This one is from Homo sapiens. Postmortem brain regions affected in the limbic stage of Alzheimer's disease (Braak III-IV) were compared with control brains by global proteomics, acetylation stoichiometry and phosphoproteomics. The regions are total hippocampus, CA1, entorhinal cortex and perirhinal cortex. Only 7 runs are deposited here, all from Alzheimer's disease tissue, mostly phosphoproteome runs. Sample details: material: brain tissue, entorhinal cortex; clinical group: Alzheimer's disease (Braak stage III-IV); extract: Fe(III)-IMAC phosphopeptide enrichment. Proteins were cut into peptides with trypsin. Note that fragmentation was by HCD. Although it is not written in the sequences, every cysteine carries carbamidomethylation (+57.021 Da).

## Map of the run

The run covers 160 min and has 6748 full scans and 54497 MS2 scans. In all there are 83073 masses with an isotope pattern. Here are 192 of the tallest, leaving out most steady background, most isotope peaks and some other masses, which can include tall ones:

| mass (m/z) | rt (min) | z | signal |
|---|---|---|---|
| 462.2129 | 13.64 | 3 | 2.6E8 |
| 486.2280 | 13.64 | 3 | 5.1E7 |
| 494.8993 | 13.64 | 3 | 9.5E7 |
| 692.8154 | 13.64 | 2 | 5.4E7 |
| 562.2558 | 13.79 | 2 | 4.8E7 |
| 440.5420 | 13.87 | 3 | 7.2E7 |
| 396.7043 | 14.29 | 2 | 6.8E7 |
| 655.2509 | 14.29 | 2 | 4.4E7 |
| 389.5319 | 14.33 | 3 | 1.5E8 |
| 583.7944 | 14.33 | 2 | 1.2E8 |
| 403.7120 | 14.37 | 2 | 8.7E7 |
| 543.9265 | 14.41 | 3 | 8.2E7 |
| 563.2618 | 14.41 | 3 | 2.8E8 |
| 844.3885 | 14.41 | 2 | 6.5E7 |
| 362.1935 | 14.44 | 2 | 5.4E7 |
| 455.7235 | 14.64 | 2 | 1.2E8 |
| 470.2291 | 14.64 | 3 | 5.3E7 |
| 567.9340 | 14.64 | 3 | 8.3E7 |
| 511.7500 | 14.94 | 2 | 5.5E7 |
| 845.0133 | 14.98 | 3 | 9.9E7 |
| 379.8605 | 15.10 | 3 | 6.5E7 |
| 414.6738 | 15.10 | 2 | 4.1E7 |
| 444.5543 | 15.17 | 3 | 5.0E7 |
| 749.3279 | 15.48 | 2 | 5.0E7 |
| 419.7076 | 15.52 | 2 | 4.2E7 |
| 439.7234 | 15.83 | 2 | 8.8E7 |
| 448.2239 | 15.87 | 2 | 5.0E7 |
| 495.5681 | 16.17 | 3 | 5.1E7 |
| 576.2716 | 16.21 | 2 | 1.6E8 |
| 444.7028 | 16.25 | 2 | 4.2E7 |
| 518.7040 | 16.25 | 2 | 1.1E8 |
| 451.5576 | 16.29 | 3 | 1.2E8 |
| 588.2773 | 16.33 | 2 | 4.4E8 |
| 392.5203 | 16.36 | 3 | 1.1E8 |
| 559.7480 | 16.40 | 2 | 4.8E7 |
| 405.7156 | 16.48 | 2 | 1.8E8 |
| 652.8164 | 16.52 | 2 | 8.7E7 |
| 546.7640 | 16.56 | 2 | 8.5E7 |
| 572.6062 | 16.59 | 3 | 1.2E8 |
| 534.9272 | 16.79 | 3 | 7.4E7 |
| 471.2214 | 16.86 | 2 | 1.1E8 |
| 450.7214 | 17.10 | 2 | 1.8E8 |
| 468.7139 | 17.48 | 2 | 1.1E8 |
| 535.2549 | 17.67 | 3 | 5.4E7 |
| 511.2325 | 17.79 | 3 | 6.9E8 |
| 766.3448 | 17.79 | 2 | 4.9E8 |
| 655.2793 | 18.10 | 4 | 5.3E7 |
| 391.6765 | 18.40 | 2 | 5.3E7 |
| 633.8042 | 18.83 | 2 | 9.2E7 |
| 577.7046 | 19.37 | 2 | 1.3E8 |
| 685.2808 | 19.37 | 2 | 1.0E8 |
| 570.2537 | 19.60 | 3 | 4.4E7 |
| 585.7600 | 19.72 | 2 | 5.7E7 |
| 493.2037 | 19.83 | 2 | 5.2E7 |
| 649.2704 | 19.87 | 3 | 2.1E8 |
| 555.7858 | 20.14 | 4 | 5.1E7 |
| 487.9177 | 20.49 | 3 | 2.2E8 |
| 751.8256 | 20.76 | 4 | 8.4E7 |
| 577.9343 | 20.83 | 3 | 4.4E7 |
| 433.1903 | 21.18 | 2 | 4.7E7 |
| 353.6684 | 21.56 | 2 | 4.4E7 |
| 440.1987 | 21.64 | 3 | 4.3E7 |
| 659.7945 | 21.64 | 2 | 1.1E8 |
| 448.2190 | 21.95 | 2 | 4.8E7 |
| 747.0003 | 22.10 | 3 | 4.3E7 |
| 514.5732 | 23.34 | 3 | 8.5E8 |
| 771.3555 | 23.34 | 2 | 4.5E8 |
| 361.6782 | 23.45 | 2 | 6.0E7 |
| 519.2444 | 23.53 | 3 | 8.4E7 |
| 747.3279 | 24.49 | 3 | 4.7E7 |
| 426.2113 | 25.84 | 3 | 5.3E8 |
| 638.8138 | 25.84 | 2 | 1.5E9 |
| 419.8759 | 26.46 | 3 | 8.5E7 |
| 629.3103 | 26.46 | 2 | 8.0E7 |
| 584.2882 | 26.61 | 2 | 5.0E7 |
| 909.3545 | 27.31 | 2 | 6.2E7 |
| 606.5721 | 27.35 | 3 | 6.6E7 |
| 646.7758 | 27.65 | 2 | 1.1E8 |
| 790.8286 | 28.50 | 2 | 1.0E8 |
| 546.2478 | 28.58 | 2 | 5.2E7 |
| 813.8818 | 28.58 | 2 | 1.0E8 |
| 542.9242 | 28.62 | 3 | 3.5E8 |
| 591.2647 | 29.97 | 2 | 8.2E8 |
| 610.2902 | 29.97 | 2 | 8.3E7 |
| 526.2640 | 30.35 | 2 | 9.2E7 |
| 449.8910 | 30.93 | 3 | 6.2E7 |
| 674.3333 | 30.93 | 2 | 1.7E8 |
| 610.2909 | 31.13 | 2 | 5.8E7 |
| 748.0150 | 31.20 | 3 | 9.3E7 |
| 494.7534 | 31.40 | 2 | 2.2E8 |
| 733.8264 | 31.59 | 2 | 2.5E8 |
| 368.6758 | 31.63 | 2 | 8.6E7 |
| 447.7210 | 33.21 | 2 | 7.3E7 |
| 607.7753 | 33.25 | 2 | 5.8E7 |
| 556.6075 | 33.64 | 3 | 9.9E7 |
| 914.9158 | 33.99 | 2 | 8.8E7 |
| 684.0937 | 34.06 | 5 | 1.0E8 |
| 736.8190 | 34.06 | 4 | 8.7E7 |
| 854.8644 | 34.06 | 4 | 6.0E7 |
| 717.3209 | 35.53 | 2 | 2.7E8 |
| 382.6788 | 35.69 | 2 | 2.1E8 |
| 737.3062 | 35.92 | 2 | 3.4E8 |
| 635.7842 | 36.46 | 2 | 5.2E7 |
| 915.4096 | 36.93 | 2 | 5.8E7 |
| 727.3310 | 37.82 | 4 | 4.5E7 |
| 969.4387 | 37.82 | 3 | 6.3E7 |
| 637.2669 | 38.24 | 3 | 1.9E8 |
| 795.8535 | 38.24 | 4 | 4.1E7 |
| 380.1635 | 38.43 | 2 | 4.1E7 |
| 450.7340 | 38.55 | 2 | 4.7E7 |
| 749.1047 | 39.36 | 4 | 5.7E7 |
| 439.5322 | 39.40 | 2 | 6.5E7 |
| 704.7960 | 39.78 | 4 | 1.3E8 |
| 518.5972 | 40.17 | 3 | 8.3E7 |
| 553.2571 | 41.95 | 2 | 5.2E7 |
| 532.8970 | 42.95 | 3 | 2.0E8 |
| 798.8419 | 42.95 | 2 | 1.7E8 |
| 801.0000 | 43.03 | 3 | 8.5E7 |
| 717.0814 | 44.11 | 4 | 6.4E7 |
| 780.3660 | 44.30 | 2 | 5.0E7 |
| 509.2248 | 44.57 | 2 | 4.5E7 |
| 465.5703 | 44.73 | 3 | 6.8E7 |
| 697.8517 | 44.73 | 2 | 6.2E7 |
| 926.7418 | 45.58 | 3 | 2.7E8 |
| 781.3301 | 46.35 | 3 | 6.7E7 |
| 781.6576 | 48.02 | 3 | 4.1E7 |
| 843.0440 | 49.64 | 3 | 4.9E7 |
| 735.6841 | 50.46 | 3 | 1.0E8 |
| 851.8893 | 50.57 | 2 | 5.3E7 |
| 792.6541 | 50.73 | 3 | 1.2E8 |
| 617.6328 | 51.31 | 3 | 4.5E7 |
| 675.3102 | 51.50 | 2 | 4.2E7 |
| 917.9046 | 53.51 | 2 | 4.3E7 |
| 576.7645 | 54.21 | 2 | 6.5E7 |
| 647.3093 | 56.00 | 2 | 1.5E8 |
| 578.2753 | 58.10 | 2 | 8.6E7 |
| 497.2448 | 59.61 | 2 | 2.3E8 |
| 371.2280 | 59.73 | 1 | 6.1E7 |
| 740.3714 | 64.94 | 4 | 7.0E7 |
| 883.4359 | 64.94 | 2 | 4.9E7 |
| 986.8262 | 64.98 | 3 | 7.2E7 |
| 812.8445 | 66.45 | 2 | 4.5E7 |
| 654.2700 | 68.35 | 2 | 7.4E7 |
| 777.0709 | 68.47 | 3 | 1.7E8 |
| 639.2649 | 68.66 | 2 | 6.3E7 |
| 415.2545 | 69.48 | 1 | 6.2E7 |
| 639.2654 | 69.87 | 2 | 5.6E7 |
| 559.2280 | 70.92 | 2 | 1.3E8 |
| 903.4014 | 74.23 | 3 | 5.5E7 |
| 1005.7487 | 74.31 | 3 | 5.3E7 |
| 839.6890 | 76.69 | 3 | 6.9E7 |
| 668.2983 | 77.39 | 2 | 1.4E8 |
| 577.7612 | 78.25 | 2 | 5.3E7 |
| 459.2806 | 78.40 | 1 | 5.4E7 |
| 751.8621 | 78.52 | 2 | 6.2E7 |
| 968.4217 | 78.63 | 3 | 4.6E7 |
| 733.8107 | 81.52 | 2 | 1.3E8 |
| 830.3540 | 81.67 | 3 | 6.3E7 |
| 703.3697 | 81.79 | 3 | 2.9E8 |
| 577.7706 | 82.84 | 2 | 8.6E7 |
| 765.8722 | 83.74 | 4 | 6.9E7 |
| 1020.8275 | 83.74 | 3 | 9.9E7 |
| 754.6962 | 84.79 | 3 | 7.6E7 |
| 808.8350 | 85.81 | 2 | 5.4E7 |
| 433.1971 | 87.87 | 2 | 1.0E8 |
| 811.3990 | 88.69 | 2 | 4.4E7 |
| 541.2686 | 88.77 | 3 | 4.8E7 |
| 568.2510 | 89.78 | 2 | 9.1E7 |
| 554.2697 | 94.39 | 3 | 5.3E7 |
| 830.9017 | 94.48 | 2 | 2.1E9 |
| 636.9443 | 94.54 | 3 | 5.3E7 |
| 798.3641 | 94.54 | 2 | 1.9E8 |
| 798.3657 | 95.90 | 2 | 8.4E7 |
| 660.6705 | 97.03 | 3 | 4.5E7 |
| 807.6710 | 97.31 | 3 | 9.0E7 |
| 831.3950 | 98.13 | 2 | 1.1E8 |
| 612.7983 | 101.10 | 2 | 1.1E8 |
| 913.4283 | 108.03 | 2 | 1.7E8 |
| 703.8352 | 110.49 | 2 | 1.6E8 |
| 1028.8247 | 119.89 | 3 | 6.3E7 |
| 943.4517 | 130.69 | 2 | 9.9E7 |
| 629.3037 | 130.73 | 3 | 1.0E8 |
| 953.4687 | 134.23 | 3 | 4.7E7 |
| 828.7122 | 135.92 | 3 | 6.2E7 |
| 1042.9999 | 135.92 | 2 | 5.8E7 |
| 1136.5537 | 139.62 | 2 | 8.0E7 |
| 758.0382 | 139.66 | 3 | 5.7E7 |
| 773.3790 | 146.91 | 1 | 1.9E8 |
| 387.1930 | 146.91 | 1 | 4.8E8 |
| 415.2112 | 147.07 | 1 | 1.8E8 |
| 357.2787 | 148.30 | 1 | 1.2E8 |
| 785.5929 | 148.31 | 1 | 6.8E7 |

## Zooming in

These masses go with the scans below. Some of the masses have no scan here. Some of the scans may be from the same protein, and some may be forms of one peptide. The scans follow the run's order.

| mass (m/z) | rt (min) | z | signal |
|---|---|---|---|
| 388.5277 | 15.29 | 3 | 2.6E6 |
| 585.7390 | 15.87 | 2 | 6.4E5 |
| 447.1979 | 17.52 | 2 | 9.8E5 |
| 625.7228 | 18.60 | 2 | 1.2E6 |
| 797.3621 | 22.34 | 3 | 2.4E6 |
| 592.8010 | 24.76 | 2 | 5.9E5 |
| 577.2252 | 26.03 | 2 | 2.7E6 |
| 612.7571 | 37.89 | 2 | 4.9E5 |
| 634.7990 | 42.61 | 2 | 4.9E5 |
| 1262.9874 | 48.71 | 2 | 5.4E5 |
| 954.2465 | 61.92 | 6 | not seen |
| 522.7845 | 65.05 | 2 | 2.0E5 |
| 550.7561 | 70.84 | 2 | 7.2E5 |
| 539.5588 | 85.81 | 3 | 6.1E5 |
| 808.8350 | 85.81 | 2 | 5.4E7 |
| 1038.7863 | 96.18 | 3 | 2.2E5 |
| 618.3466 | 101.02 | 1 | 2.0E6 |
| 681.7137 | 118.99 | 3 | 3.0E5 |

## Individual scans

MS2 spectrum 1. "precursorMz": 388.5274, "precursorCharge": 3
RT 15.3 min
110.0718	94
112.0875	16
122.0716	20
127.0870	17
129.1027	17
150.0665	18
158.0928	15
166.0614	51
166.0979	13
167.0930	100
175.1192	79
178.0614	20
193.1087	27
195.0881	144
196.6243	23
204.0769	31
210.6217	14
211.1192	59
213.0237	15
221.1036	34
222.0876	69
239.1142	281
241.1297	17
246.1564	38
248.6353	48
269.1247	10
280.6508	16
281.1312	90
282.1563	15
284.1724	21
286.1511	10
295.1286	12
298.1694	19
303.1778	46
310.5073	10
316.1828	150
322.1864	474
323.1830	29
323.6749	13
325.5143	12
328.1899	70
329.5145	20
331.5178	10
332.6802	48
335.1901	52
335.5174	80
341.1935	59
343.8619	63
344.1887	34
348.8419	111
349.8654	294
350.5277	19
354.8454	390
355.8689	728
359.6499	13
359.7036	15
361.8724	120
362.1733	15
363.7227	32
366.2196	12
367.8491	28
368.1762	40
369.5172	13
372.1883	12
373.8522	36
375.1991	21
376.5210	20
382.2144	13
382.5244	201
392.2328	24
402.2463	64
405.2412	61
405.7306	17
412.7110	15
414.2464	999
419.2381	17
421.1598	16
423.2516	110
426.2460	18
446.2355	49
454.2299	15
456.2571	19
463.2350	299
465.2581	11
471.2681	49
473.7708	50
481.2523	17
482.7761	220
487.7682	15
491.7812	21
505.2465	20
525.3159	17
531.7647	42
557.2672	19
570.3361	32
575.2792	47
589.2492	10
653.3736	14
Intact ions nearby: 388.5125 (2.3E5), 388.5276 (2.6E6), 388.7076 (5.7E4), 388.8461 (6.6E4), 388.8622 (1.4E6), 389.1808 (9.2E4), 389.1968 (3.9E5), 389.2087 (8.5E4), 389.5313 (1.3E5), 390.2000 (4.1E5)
Matches:
  THTRVS(+79.97)VQR (secure)
From: Small ribosomal subunit protein uS5 (RPS2, P15880)
Peaks accounted for: 414.2464 y7-H3PO4 2+, 355.8689 precursor-H3PO4 3+, 354.8454 y8 3+, 463.2350 y7 2+, 239.1142 b2, 482.7761 y8-H3PO4 2+, 382.5244 precursor-H2O 3+, 110.0718 imm H, 175.1192 y1, 402.2463 y3, 211.1192 a2, 471.2681 y4-H3PO4, 248.6353 b4 2+, 332.6802 b6-H3PO4 2+, 303.1778 y2, 531.7647 y8 2+, 221.1036 b2-H2O, 570.3361 y5-H3PO4, 363.7227 y6-H3PO4 2+, 298.1694 b5 2+, 112.0875 imm R-NH3, 158.0928 y1-NH3, 412.7110 y6 2+, 454.2299 y7-H2O 2+, 382.2144 b7-H3PO4 2+, 286.1511 y2-NH3

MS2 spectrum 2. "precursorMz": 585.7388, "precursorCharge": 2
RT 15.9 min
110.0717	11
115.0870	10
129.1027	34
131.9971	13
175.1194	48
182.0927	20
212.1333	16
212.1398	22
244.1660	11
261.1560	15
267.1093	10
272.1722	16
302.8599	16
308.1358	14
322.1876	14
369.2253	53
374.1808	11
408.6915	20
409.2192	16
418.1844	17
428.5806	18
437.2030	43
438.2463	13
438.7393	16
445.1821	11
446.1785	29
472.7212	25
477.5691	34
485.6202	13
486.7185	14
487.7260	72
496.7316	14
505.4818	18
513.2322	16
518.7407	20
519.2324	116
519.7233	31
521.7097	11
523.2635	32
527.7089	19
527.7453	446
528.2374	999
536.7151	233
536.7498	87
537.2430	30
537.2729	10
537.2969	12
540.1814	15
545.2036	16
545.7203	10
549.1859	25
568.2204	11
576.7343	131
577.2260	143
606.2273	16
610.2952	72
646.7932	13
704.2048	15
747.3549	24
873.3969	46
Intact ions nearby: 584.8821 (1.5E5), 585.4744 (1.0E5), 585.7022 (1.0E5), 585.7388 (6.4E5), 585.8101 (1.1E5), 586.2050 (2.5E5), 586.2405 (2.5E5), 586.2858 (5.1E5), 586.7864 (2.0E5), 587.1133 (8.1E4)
Matches:
  QAGS(+79.97)HSNSFR (secure)
From: Receptor-type tyrosine-protein phosphatase alpha (PTPRA, P18433)
Peaks accounted for: 577.2260 precursor-NH3 2+, 576.7343 precursor-H2O 2+, 536.7498 precursor-H3PO4 2+, 610.2952 y5, 175.1194 y1, 873.3969 y8-H3PO4, 437.2030 y8-H3PO4 2+, 523.2635 y4, 472.7212 y9-H3PO4 2+, 747.3549 y6, 408.6915 y7-H3PO4 2+, 182.0927 b2-H2O, 409.2192 y3, 322.1876 y2, 110.0717 imm H, 374.1808 y6 2+, 521.7097 y9 2+

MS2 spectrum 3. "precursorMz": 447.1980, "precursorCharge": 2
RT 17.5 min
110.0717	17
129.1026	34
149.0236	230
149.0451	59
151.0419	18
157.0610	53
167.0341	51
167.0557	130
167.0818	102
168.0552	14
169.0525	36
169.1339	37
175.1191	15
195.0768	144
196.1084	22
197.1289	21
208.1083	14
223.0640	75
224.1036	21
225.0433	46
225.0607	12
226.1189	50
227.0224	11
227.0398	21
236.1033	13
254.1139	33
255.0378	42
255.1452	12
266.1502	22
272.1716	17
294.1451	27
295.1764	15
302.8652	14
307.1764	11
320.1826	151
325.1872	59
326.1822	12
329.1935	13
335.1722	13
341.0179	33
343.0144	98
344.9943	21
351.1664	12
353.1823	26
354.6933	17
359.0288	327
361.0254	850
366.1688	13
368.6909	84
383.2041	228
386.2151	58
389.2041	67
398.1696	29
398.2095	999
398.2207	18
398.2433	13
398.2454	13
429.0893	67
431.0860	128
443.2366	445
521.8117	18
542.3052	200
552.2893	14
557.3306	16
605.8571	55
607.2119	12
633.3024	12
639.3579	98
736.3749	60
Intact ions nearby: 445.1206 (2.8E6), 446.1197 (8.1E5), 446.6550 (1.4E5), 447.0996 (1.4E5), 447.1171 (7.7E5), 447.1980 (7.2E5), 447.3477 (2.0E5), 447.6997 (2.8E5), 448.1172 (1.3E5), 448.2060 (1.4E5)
Matches:
  SS(+79.97)PVGGGPR (probable)
From: Cdc42 effector protein 1 (CDC42EP1, Q00587)
Peaks accounted for: 398.2095 precursor-H3PO4 2+, 443.2366 y5, 542.3052 y6, 320.1826 y7 2+, 639.3579 y7, 386.2151 y4, 157.0610 b2-H3PO4, 255.0378 b2, 254.1139 b3-H3PO4, 353.1823 b4-H3PO4, 227.0398 a2, 354.6933 y8-H3PO4 2+, 272.1716 y2, 175.1191 y1, 329.1935 y3, 255.1452 y2-NH3

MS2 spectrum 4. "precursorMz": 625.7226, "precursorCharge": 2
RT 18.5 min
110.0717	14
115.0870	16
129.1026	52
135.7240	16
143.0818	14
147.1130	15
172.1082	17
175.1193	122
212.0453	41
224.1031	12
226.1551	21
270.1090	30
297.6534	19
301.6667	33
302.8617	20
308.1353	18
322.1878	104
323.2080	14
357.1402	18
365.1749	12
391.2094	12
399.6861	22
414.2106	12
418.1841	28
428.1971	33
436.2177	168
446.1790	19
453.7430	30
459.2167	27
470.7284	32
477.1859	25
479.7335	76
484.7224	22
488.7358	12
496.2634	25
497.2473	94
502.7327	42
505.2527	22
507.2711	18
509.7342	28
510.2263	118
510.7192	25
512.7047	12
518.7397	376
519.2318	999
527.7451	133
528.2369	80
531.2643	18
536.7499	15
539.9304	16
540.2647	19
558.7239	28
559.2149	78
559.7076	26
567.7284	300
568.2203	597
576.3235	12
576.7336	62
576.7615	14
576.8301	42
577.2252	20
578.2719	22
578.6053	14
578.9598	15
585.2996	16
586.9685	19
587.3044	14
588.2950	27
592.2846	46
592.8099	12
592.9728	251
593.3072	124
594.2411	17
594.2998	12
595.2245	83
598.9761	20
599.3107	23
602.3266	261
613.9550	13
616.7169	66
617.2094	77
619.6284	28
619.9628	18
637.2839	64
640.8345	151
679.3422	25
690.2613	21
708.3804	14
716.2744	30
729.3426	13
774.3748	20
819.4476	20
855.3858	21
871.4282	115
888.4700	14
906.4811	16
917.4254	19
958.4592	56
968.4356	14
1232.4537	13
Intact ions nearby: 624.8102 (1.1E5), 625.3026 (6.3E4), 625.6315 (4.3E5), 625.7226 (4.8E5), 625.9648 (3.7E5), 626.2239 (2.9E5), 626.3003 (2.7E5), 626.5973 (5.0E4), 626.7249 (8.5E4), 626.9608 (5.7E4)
Relative to scan 2, this peptide measures about 79.97 Da heavier. Recurring here: that scan's y1 and y2. Shifted by that mass: that scan's y5 to 690.2613.
Matches:
  QAGS(+79.97)HSNS(+79.97)FR (probable)
From: Receptor-type tyrosine-protein phosphatase alpha (PTPRA, P18433)
Peaks accounted for: 175.1193 y1, 322.1878 y2, 617.2094 precursor-NH3 2+, 616.7169 precursor-H2O 2+, 576.7336 precursor-H3PO4 2+, 592.2846 y5-H3PO4, 477.1859 y8-H3PO4 2+, 505.2527 y4-H3PO4, 690.2613 y5, 172.1082 a2, 110.0717 imm H, 729.3426 y6-H3PO4, 512.7047 y9-H3PO4 2+, 391.2094 y3-H3PO4, 365.1749 y6-H3PO4 2+

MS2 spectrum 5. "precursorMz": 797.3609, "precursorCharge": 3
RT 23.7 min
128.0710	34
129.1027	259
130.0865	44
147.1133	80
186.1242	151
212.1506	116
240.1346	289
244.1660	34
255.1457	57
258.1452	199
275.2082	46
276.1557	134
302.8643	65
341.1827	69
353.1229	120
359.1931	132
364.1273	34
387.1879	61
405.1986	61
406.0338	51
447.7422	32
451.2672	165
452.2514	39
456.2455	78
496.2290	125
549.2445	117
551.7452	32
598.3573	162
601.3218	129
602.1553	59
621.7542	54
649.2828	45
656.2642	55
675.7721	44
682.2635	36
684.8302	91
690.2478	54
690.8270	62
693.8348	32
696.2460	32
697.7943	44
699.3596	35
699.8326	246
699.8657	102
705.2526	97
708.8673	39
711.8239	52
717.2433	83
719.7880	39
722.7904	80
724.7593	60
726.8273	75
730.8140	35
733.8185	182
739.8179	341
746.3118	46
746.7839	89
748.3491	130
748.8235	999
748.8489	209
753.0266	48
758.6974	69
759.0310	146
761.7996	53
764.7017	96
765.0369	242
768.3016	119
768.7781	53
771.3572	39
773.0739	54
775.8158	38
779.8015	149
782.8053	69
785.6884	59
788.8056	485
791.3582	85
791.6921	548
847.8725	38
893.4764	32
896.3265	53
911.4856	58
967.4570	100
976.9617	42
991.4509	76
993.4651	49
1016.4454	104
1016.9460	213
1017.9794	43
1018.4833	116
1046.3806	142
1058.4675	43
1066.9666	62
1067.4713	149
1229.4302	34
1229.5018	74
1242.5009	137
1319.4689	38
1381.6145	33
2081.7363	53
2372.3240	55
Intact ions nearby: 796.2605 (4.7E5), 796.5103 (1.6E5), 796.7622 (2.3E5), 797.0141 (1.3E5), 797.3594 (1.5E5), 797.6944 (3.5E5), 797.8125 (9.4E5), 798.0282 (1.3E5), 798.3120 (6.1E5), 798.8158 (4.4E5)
Matches: no peptide assigned

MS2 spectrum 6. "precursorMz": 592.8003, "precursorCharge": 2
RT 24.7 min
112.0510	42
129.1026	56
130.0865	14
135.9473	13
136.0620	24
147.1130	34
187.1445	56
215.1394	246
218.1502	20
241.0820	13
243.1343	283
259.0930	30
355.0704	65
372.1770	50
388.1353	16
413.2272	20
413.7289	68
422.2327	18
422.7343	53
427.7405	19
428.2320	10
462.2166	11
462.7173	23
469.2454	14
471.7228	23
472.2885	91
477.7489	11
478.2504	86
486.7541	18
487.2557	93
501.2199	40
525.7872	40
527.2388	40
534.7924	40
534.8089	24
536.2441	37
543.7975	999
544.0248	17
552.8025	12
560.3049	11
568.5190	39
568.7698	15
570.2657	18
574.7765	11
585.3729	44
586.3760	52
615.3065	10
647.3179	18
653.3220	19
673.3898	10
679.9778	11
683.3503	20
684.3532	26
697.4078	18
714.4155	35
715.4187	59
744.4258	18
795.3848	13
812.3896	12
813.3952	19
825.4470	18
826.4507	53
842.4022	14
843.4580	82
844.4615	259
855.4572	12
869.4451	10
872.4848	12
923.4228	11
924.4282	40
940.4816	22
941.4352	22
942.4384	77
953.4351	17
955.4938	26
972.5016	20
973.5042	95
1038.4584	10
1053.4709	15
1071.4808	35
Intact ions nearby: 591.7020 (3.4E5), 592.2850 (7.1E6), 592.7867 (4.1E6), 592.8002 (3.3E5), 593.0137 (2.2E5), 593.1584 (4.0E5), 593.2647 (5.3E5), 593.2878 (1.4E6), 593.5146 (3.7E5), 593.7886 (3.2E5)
Matches: no peptide assigned

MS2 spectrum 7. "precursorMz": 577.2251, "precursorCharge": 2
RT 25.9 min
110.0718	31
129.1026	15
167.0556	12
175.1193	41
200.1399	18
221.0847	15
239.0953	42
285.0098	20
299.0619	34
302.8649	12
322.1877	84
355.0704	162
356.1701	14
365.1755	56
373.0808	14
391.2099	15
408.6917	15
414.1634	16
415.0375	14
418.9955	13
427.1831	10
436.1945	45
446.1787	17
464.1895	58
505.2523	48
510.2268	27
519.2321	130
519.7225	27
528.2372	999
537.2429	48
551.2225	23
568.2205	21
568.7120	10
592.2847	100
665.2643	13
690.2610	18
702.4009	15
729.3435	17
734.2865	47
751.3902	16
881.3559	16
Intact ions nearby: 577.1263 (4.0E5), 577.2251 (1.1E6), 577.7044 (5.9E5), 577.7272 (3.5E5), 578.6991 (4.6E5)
Against scan 4, the neutral mass is about 97.00 Da lighter. The peaks in common include that scan's y1, y2 and y5.
Matches:
  (-17.03)-QAGSHSNS(+79.97)FR (secure)
From: Receptor-type tyrosine-protein phosphatase alpha (PTPRA, P18433)
Peaks accounted for: 528.2372 precursor-H3PO4 2+, 592.2847 y5-H3PO4, 322.1877 y2, 464.1895 b5, 365.1755 y6-H3PO4 2+, 505.2523 y4-H3PO4, 734.2865 b8-H3PO4, 436.1945 a5, 175.1193 y1, 110.0718 imm H, 551.2225 b6, 568.2205 precursor-H2O 2+, 690.2610 y5, 729.3435 y6-H3PO4, 446.1787 b5-H2O, 881.3559 b9-H3PO4, 414.1634 y6 2+, 391.2099 y3-H3PO4, 408.6917 y7-H3PO4 2+, 665.2643 b7, 568.7120 precursor-NH3 2+

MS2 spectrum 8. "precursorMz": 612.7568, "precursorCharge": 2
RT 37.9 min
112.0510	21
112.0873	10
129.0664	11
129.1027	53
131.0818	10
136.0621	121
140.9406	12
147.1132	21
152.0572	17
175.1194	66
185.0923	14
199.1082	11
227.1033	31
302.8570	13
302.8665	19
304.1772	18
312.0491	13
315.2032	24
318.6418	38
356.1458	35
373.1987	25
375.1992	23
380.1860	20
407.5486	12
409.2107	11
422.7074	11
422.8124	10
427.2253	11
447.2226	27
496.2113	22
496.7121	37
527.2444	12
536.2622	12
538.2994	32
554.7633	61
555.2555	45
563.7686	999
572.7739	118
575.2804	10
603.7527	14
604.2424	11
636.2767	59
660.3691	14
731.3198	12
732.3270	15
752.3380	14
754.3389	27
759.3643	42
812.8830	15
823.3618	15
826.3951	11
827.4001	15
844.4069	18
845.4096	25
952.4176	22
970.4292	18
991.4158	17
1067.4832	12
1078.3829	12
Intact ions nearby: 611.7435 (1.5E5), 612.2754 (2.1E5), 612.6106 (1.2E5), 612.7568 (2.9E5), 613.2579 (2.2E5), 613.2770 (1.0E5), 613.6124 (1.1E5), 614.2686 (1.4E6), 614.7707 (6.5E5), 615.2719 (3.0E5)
Matches:
  RFS(+79.97)YSEAER (secure)
From: Long-chain fatty acid transport protein 3 (SLC27A3, Q5K4L6)
Peaks accounted for: 563.7686 precursor-H3PO4 2+, 175.1194 y1, 754.3389 y6, 373.1987 b3-H3PO4, 375.1992 y3, 952.4176 b8-H3PO4, 304.1772 b2, 970.4292 y8-H3PO4, 823.3618 b7-H3PO4, 752.3380 b6-H3PO4, 603.7527 precursor-H2O 2+, 536.2622 b4-H3PO4, 604.2424 precursor-NH3 2+, 112.0873 imm R-NH3

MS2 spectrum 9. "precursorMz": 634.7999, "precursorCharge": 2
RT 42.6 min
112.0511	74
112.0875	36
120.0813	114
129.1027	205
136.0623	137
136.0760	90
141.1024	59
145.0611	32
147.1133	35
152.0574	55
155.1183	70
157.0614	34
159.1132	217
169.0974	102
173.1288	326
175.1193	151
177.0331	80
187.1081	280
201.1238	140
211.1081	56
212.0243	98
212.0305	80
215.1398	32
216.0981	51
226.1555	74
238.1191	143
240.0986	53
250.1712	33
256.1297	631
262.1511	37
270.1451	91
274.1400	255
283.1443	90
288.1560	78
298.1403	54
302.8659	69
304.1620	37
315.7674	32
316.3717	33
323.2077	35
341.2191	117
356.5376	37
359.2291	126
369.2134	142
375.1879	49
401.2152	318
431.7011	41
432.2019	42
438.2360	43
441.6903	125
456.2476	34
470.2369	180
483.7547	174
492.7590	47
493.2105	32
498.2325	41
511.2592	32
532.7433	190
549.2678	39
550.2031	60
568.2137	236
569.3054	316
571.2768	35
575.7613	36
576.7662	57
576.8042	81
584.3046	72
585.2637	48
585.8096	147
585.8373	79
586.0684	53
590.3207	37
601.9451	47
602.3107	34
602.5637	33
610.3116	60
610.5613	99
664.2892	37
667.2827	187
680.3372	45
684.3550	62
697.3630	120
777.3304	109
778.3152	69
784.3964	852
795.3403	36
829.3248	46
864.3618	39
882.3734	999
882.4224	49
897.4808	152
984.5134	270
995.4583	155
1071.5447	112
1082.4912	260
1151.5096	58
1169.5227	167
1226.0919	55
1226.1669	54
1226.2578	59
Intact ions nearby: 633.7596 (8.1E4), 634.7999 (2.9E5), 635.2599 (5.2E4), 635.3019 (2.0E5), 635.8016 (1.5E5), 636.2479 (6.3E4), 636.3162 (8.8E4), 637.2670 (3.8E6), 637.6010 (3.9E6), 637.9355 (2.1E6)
Matches:
  VSSISQVS(+79.97)PER (secure)
From: Phosphatidylinositol 4-kinase alpha (PI4KA, P42356)
Peaks accounted for: 882.3734 y7, 784.3964 y7-H3PO4, 256.1297 b3-H2O, 173.1288 int(SI-CO), 401.2152 y3, 569.3054 y5-H3PO4, 187.1081 b2, 984.5134 y9-H3PO4, 1082.4912 y9, 274.1400 b3, 568.2137 y4, 159.1132 a2, 532.7433 y9-H2O 2+, 667.2827 y5, 470.2369 y4-H3PO4, 1169.5227 y10, 995.4583 y8, 897.4808 y8-H3PO4, 175.1193 y1, 585.8096 precursor-H3PO4 2+, 369.2134 b4-H2O, 201.1238 int(SI), 441.6903 y7 2+, 697.3630 y6-H3PO4, 1071.5447 y10-H3PO4, 777.3304 y6-H2O, 169.0974 b2-H2O, 270.1451 int(SSI-H2O), 288.1560 int(SSI), 584.3046 b6-H2O, 778.3152 y6-NH3, 684.3550 b7-NH3, 550.2031 y4-H2O, 1151.5096 y10-H2O, 216.0981 int(SQ), 375.1879 int(SSIS), 585.2637 y10 2+, 492.7590 y9-H3PO4 2+, 498.2325 y8 2+, 864.3618 y7-H2O, 304.1620 y2, 112.0875 imm R-NH3, 795.3403 y6, 602.3107 b6, 456.2476 b5-H2O

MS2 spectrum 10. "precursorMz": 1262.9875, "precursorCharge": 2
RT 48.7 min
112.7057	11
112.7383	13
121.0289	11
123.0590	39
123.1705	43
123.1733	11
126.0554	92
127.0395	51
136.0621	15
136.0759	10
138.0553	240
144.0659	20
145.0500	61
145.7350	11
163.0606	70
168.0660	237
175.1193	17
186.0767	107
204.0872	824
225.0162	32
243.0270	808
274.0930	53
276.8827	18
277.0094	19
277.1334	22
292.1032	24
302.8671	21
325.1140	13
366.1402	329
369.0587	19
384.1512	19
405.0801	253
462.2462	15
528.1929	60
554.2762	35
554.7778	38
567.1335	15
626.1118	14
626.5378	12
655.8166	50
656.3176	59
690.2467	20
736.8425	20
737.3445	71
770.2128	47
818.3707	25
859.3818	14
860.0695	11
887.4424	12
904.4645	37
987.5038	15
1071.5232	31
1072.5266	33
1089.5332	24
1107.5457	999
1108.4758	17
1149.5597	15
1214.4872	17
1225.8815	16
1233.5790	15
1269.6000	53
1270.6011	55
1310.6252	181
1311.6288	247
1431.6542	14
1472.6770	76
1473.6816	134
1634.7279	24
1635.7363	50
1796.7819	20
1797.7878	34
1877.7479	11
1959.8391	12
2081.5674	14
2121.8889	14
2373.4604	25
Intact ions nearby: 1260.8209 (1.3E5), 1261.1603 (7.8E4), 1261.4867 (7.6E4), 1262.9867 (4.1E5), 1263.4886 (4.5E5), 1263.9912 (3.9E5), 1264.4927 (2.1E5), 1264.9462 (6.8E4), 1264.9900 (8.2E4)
Matches: unassigned

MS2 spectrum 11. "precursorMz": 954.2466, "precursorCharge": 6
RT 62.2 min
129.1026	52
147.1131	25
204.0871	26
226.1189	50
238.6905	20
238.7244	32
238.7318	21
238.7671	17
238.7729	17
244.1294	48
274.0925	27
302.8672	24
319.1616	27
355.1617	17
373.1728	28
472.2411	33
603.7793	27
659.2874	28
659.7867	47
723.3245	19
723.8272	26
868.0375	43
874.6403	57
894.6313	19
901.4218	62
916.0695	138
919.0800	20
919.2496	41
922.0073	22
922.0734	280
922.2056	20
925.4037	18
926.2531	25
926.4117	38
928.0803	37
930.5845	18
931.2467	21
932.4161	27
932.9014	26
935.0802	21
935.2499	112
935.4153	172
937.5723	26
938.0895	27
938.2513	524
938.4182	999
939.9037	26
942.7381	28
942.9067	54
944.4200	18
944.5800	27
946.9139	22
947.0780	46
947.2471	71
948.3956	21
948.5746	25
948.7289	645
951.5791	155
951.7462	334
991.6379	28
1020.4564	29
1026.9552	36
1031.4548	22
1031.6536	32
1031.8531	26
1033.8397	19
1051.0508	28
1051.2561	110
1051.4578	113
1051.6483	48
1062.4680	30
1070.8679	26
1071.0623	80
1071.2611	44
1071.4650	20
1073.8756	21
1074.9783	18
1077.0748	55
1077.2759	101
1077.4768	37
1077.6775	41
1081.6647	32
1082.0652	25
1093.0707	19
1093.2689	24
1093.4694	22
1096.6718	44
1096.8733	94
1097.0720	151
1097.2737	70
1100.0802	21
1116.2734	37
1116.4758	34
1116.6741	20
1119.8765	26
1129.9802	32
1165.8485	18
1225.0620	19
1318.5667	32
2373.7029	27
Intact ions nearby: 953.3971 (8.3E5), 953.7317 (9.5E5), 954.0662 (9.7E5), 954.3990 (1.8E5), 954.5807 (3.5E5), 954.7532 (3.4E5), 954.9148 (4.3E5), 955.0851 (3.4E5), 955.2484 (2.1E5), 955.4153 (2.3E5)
Matches: none found

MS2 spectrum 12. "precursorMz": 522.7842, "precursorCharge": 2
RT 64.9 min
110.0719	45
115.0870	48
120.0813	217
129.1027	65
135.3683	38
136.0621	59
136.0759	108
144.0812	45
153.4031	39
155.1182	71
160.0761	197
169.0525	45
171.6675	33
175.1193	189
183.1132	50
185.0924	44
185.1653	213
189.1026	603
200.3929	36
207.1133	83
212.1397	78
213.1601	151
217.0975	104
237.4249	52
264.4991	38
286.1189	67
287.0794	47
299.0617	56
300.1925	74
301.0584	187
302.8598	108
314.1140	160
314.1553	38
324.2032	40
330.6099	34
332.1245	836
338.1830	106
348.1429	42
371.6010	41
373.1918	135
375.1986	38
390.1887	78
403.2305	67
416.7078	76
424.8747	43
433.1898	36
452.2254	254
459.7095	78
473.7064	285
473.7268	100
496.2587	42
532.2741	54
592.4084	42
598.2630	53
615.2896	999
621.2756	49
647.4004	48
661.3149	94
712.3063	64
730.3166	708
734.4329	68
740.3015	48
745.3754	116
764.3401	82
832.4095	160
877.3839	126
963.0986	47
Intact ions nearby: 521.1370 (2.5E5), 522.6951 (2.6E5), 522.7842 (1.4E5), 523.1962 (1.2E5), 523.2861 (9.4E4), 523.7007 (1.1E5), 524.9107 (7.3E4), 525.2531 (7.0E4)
Matches: unassigned

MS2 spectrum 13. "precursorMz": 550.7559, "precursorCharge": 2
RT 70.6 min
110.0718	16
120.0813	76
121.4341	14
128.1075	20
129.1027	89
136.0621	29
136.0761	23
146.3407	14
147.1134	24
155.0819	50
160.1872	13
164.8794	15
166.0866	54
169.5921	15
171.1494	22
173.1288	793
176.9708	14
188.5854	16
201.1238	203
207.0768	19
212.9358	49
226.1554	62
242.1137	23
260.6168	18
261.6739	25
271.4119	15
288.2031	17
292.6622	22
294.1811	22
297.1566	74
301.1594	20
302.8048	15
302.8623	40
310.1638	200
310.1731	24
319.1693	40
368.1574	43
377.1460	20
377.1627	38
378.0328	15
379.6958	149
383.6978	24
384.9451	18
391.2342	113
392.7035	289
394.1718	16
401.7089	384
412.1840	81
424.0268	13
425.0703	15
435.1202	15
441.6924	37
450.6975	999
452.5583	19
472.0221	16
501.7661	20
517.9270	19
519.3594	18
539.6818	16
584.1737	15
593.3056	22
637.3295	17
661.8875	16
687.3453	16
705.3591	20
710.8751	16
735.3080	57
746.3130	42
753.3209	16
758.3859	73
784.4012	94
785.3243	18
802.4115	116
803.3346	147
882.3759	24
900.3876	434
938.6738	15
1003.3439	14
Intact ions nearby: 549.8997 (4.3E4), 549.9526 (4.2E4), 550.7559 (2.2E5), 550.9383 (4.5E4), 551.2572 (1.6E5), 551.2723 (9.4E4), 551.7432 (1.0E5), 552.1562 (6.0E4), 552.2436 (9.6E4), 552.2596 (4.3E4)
Matches:
  SLPGSTS(+79.97)PKF (favoured)
  SLPGS(+79.97)TSPKF (outside chance)
  SLPGST(+79.97)SPKF (outside chance)
From: Potassium voltage-gated channel subfamily B member 1 (KCNB1, Q14721)
Peaks accounted for under the best match: 450.6975 y8 2+, 173.1288 a2, 900.3876 y8, 401.7089 y8-H3PO4 2+, 201.1238 b2, 803.3346 y7, 802.4115 y8-H3PO4, 391.2342 y3, 120.0813 imm F, 226.1554 int(PK), 166.0866 y1, 155.0819 int(PG), 746.3130 y6, 441.6924 y8-H2O 2+, 882.3759 y8-H2O, 242.1137 int(PGS), 294.1811 y2, 501.7661 precursor-H3PO4 2+, 705.3591 y7-H3PO4, 785.3243 y7-H2O

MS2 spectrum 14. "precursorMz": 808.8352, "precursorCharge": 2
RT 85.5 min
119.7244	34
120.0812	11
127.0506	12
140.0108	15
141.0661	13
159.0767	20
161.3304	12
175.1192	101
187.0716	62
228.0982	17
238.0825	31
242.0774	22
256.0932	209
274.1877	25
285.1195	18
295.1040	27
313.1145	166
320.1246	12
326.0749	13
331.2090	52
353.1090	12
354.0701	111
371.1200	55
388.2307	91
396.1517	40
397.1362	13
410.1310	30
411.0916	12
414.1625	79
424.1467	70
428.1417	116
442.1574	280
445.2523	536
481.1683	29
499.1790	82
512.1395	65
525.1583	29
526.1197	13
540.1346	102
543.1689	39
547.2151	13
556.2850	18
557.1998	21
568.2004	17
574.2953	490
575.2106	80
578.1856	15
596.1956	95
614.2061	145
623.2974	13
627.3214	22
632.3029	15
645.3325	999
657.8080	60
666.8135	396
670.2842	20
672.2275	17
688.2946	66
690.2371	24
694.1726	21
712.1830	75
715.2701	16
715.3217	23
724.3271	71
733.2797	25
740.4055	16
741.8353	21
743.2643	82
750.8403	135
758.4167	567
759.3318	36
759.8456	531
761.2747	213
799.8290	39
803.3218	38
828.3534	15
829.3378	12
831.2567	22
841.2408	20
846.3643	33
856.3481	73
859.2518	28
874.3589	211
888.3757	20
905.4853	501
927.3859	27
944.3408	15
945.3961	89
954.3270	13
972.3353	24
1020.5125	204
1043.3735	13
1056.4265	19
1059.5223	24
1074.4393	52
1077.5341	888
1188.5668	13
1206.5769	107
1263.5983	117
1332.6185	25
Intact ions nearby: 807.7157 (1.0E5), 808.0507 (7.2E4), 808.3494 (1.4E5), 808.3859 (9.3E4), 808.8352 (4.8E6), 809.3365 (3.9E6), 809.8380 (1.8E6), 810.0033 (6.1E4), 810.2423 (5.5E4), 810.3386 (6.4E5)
Matches:
  ADS(+79.97)GEGDFLAEGGGVR (secure)
From: Fibrinogen alpha chain (FGA, P02671)
Peaks accounted for: 645.3325 y7, 1077.5341 y11, 758.4167 y8, 445.2523 y5, 759.8456 precursor-H3PO4 2+, 905.4853 y9, 574.2953 y6, 666.8135 y14-H3PO4 2+, 442.1574 b5-H3PO4, 761.2747 b8-H3PO4, 874.3589 b9-H3PO4, 256.0932 b3-H3PO4, 1020.5125 y10, 313.1145 b4-H3PO4, 614.2061 b7-H3PO4, 1263.5983 y13, 354.0701 b3, 1206.5769 y12, 540.1346 b5, 175.1192 y1, 388.2307 y4, 945.3961 b10-H3PO4, 499.1790 b6-H3PO4, 712.1830 b7, 724.3271 y15-H3PO4 2+, 512.1395 a5, 187.0716 b2, 331.2090 y3, 1074.4393 b11-H3PO4, 799.8290 precursor-H2O 2+, 859.2518 b8, 1332.6185 y14-H3PO4, 274.1877 y2, 1059.5223 y11-H2O, 972.3353 b9, 831.2567 a8, 627.3214 y7-H2O, 694.1726 b7-H2O, 841.2408 b8-H2O, 159.0767 a2, 556.2850 y6-H2O, 740.4055 y8-H2O, 632.3029 y13 2+, 944.3408 a9, 1188.5668 y12-H2O, 623.2974 y13-H2O 2+, 954.3270 b9-H2O, 326.0749 a3, 1043.3735 b10, 320.1246 int(GDF), 411.0916 b4, 120.0812 imm F

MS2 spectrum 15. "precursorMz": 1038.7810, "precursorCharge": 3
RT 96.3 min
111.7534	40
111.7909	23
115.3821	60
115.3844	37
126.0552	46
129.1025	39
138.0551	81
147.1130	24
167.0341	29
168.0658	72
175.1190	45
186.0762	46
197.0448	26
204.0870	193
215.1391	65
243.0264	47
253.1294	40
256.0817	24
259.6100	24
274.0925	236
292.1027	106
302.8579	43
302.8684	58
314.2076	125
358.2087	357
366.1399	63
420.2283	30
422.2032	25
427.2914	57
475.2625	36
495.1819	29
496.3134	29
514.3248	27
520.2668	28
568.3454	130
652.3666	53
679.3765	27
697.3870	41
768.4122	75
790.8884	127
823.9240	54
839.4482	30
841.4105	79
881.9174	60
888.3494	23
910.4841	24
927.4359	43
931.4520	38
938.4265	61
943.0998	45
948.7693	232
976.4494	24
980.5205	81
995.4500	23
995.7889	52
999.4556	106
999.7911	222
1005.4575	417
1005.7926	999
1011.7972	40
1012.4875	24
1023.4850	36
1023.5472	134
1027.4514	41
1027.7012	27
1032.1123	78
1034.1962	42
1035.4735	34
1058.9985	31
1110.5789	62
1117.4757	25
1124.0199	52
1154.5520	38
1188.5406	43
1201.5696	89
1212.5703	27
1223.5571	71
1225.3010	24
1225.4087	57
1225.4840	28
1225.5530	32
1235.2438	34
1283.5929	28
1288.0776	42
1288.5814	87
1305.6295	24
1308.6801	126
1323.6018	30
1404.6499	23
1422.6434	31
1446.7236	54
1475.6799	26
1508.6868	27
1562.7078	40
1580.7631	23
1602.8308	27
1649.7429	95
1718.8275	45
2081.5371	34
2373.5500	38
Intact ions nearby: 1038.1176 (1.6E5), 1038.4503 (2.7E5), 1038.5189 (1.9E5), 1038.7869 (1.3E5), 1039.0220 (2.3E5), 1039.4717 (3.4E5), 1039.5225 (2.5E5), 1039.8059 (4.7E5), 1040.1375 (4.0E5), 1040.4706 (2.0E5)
Matches: unknown

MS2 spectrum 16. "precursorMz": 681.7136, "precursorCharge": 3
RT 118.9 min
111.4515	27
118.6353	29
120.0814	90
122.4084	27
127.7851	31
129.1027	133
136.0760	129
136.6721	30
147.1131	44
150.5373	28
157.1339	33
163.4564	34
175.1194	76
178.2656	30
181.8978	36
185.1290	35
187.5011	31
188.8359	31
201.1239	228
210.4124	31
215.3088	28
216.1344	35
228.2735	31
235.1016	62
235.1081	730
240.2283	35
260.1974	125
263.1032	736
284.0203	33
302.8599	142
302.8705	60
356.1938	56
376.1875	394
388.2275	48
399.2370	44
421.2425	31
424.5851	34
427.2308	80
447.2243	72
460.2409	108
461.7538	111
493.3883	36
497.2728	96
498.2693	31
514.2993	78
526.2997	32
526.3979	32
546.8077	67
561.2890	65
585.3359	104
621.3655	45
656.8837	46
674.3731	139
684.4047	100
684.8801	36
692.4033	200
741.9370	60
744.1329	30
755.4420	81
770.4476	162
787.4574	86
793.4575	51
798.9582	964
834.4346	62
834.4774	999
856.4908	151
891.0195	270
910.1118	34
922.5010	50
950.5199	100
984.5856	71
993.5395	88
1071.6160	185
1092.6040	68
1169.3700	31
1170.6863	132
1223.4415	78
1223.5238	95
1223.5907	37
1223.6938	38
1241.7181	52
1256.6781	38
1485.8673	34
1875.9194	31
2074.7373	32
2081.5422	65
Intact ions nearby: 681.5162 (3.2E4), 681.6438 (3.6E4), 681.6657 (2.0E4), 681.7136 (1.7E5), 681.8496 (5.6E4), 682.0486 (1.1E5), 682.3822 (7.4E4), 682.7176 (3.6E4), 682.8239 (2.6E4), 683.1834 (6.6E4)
Matches:
  DFLAGGVAAAVSKTAVAPIER (secure)
From: ADP/ATP translocase 1 (SLC25A4, P12235)
Peaks accounted for: 834.4774 y18 2+, 798.9582 y17 2+, 263.1032 b2, 235.1081 a2, 376.1875 b3, 891.0195 y19 2+, 692.4033 y14 2+, 1071.6160 y10, 770.4476 y16 2+, 856.4908 y8, 1170.6863 y11, 585.3359 y5, 684.4047 y6, 497.2728 y4-NH3, 120.0814 imm F, 755.4420 y7, 514.2993 y4, 175.1194 y1, 447.2243 b4, 984.5856 y9, 741.9370 y15 2+, 1241.7181 y12, 656.8837 y13 2+, 621.3655 y12 2+, 399.2370 y3-H2O, 216.1344 int(SK), 185.1290 int(LA), 157.1339 int(LA-CO)

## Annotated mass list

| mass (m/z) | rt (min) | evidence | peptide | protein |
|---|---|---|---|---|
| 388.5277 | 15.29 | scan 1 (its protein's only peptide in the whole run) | THTRVS(+79.97)VQR | RPS2 (rests on one peptide) |
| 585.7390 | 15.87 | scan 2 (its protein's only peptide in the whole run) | QAGS(+79.97)HSNSFR | PTPRA (rests on one peptide) |
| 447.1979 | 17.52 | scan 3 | SS(+79.97)PVGGGPR | CDC42EP1 |
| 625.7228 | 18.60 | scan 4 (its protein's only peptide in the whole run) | QAGS(+79.97)HSNS(+79.97)FR | PTPRA (rests on one peptide) |
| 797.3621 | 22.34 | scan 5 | not assigned | - |
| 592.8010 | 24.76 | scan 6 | not assigned | - |
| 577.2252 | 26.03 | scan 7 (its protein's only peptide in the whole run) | (-17.03)-QAGSHSNS(+79.97)FR | PTPRA (rests on one peptide) |
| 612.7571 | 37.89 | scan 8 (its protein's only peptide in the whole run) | RFS(+79.97)YSEAER | SLC27A3 (rests on one peptide) |
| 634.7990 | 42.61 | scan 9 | VSSISQVS(+79.97)PER | PI4KA |
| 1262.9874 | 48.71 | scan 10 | not assigned | - |
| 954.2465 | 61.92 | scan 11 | not assigned | - |
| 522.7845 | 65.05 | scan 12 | not assigned | - |
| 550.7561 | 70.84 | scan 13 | SLPGSTS(+79.97)PKF (site uncertain) | KCNB1 |
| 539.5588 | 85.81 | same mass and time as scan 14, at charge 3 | ADS(+79.97)GEGDFLAEGGGVR | FGA |
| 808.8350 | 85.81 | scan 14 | ADS(+79.97)GEGDFLAEGGGVR | FGA |
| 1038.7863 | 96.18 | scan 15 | not assigned | - |
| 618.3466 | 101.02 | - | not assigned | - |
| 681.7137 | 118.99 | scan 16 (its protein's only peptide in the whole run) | DFLAGGVAAAVSKTAVAPIER | SLC25A4 (rests on one peptide) |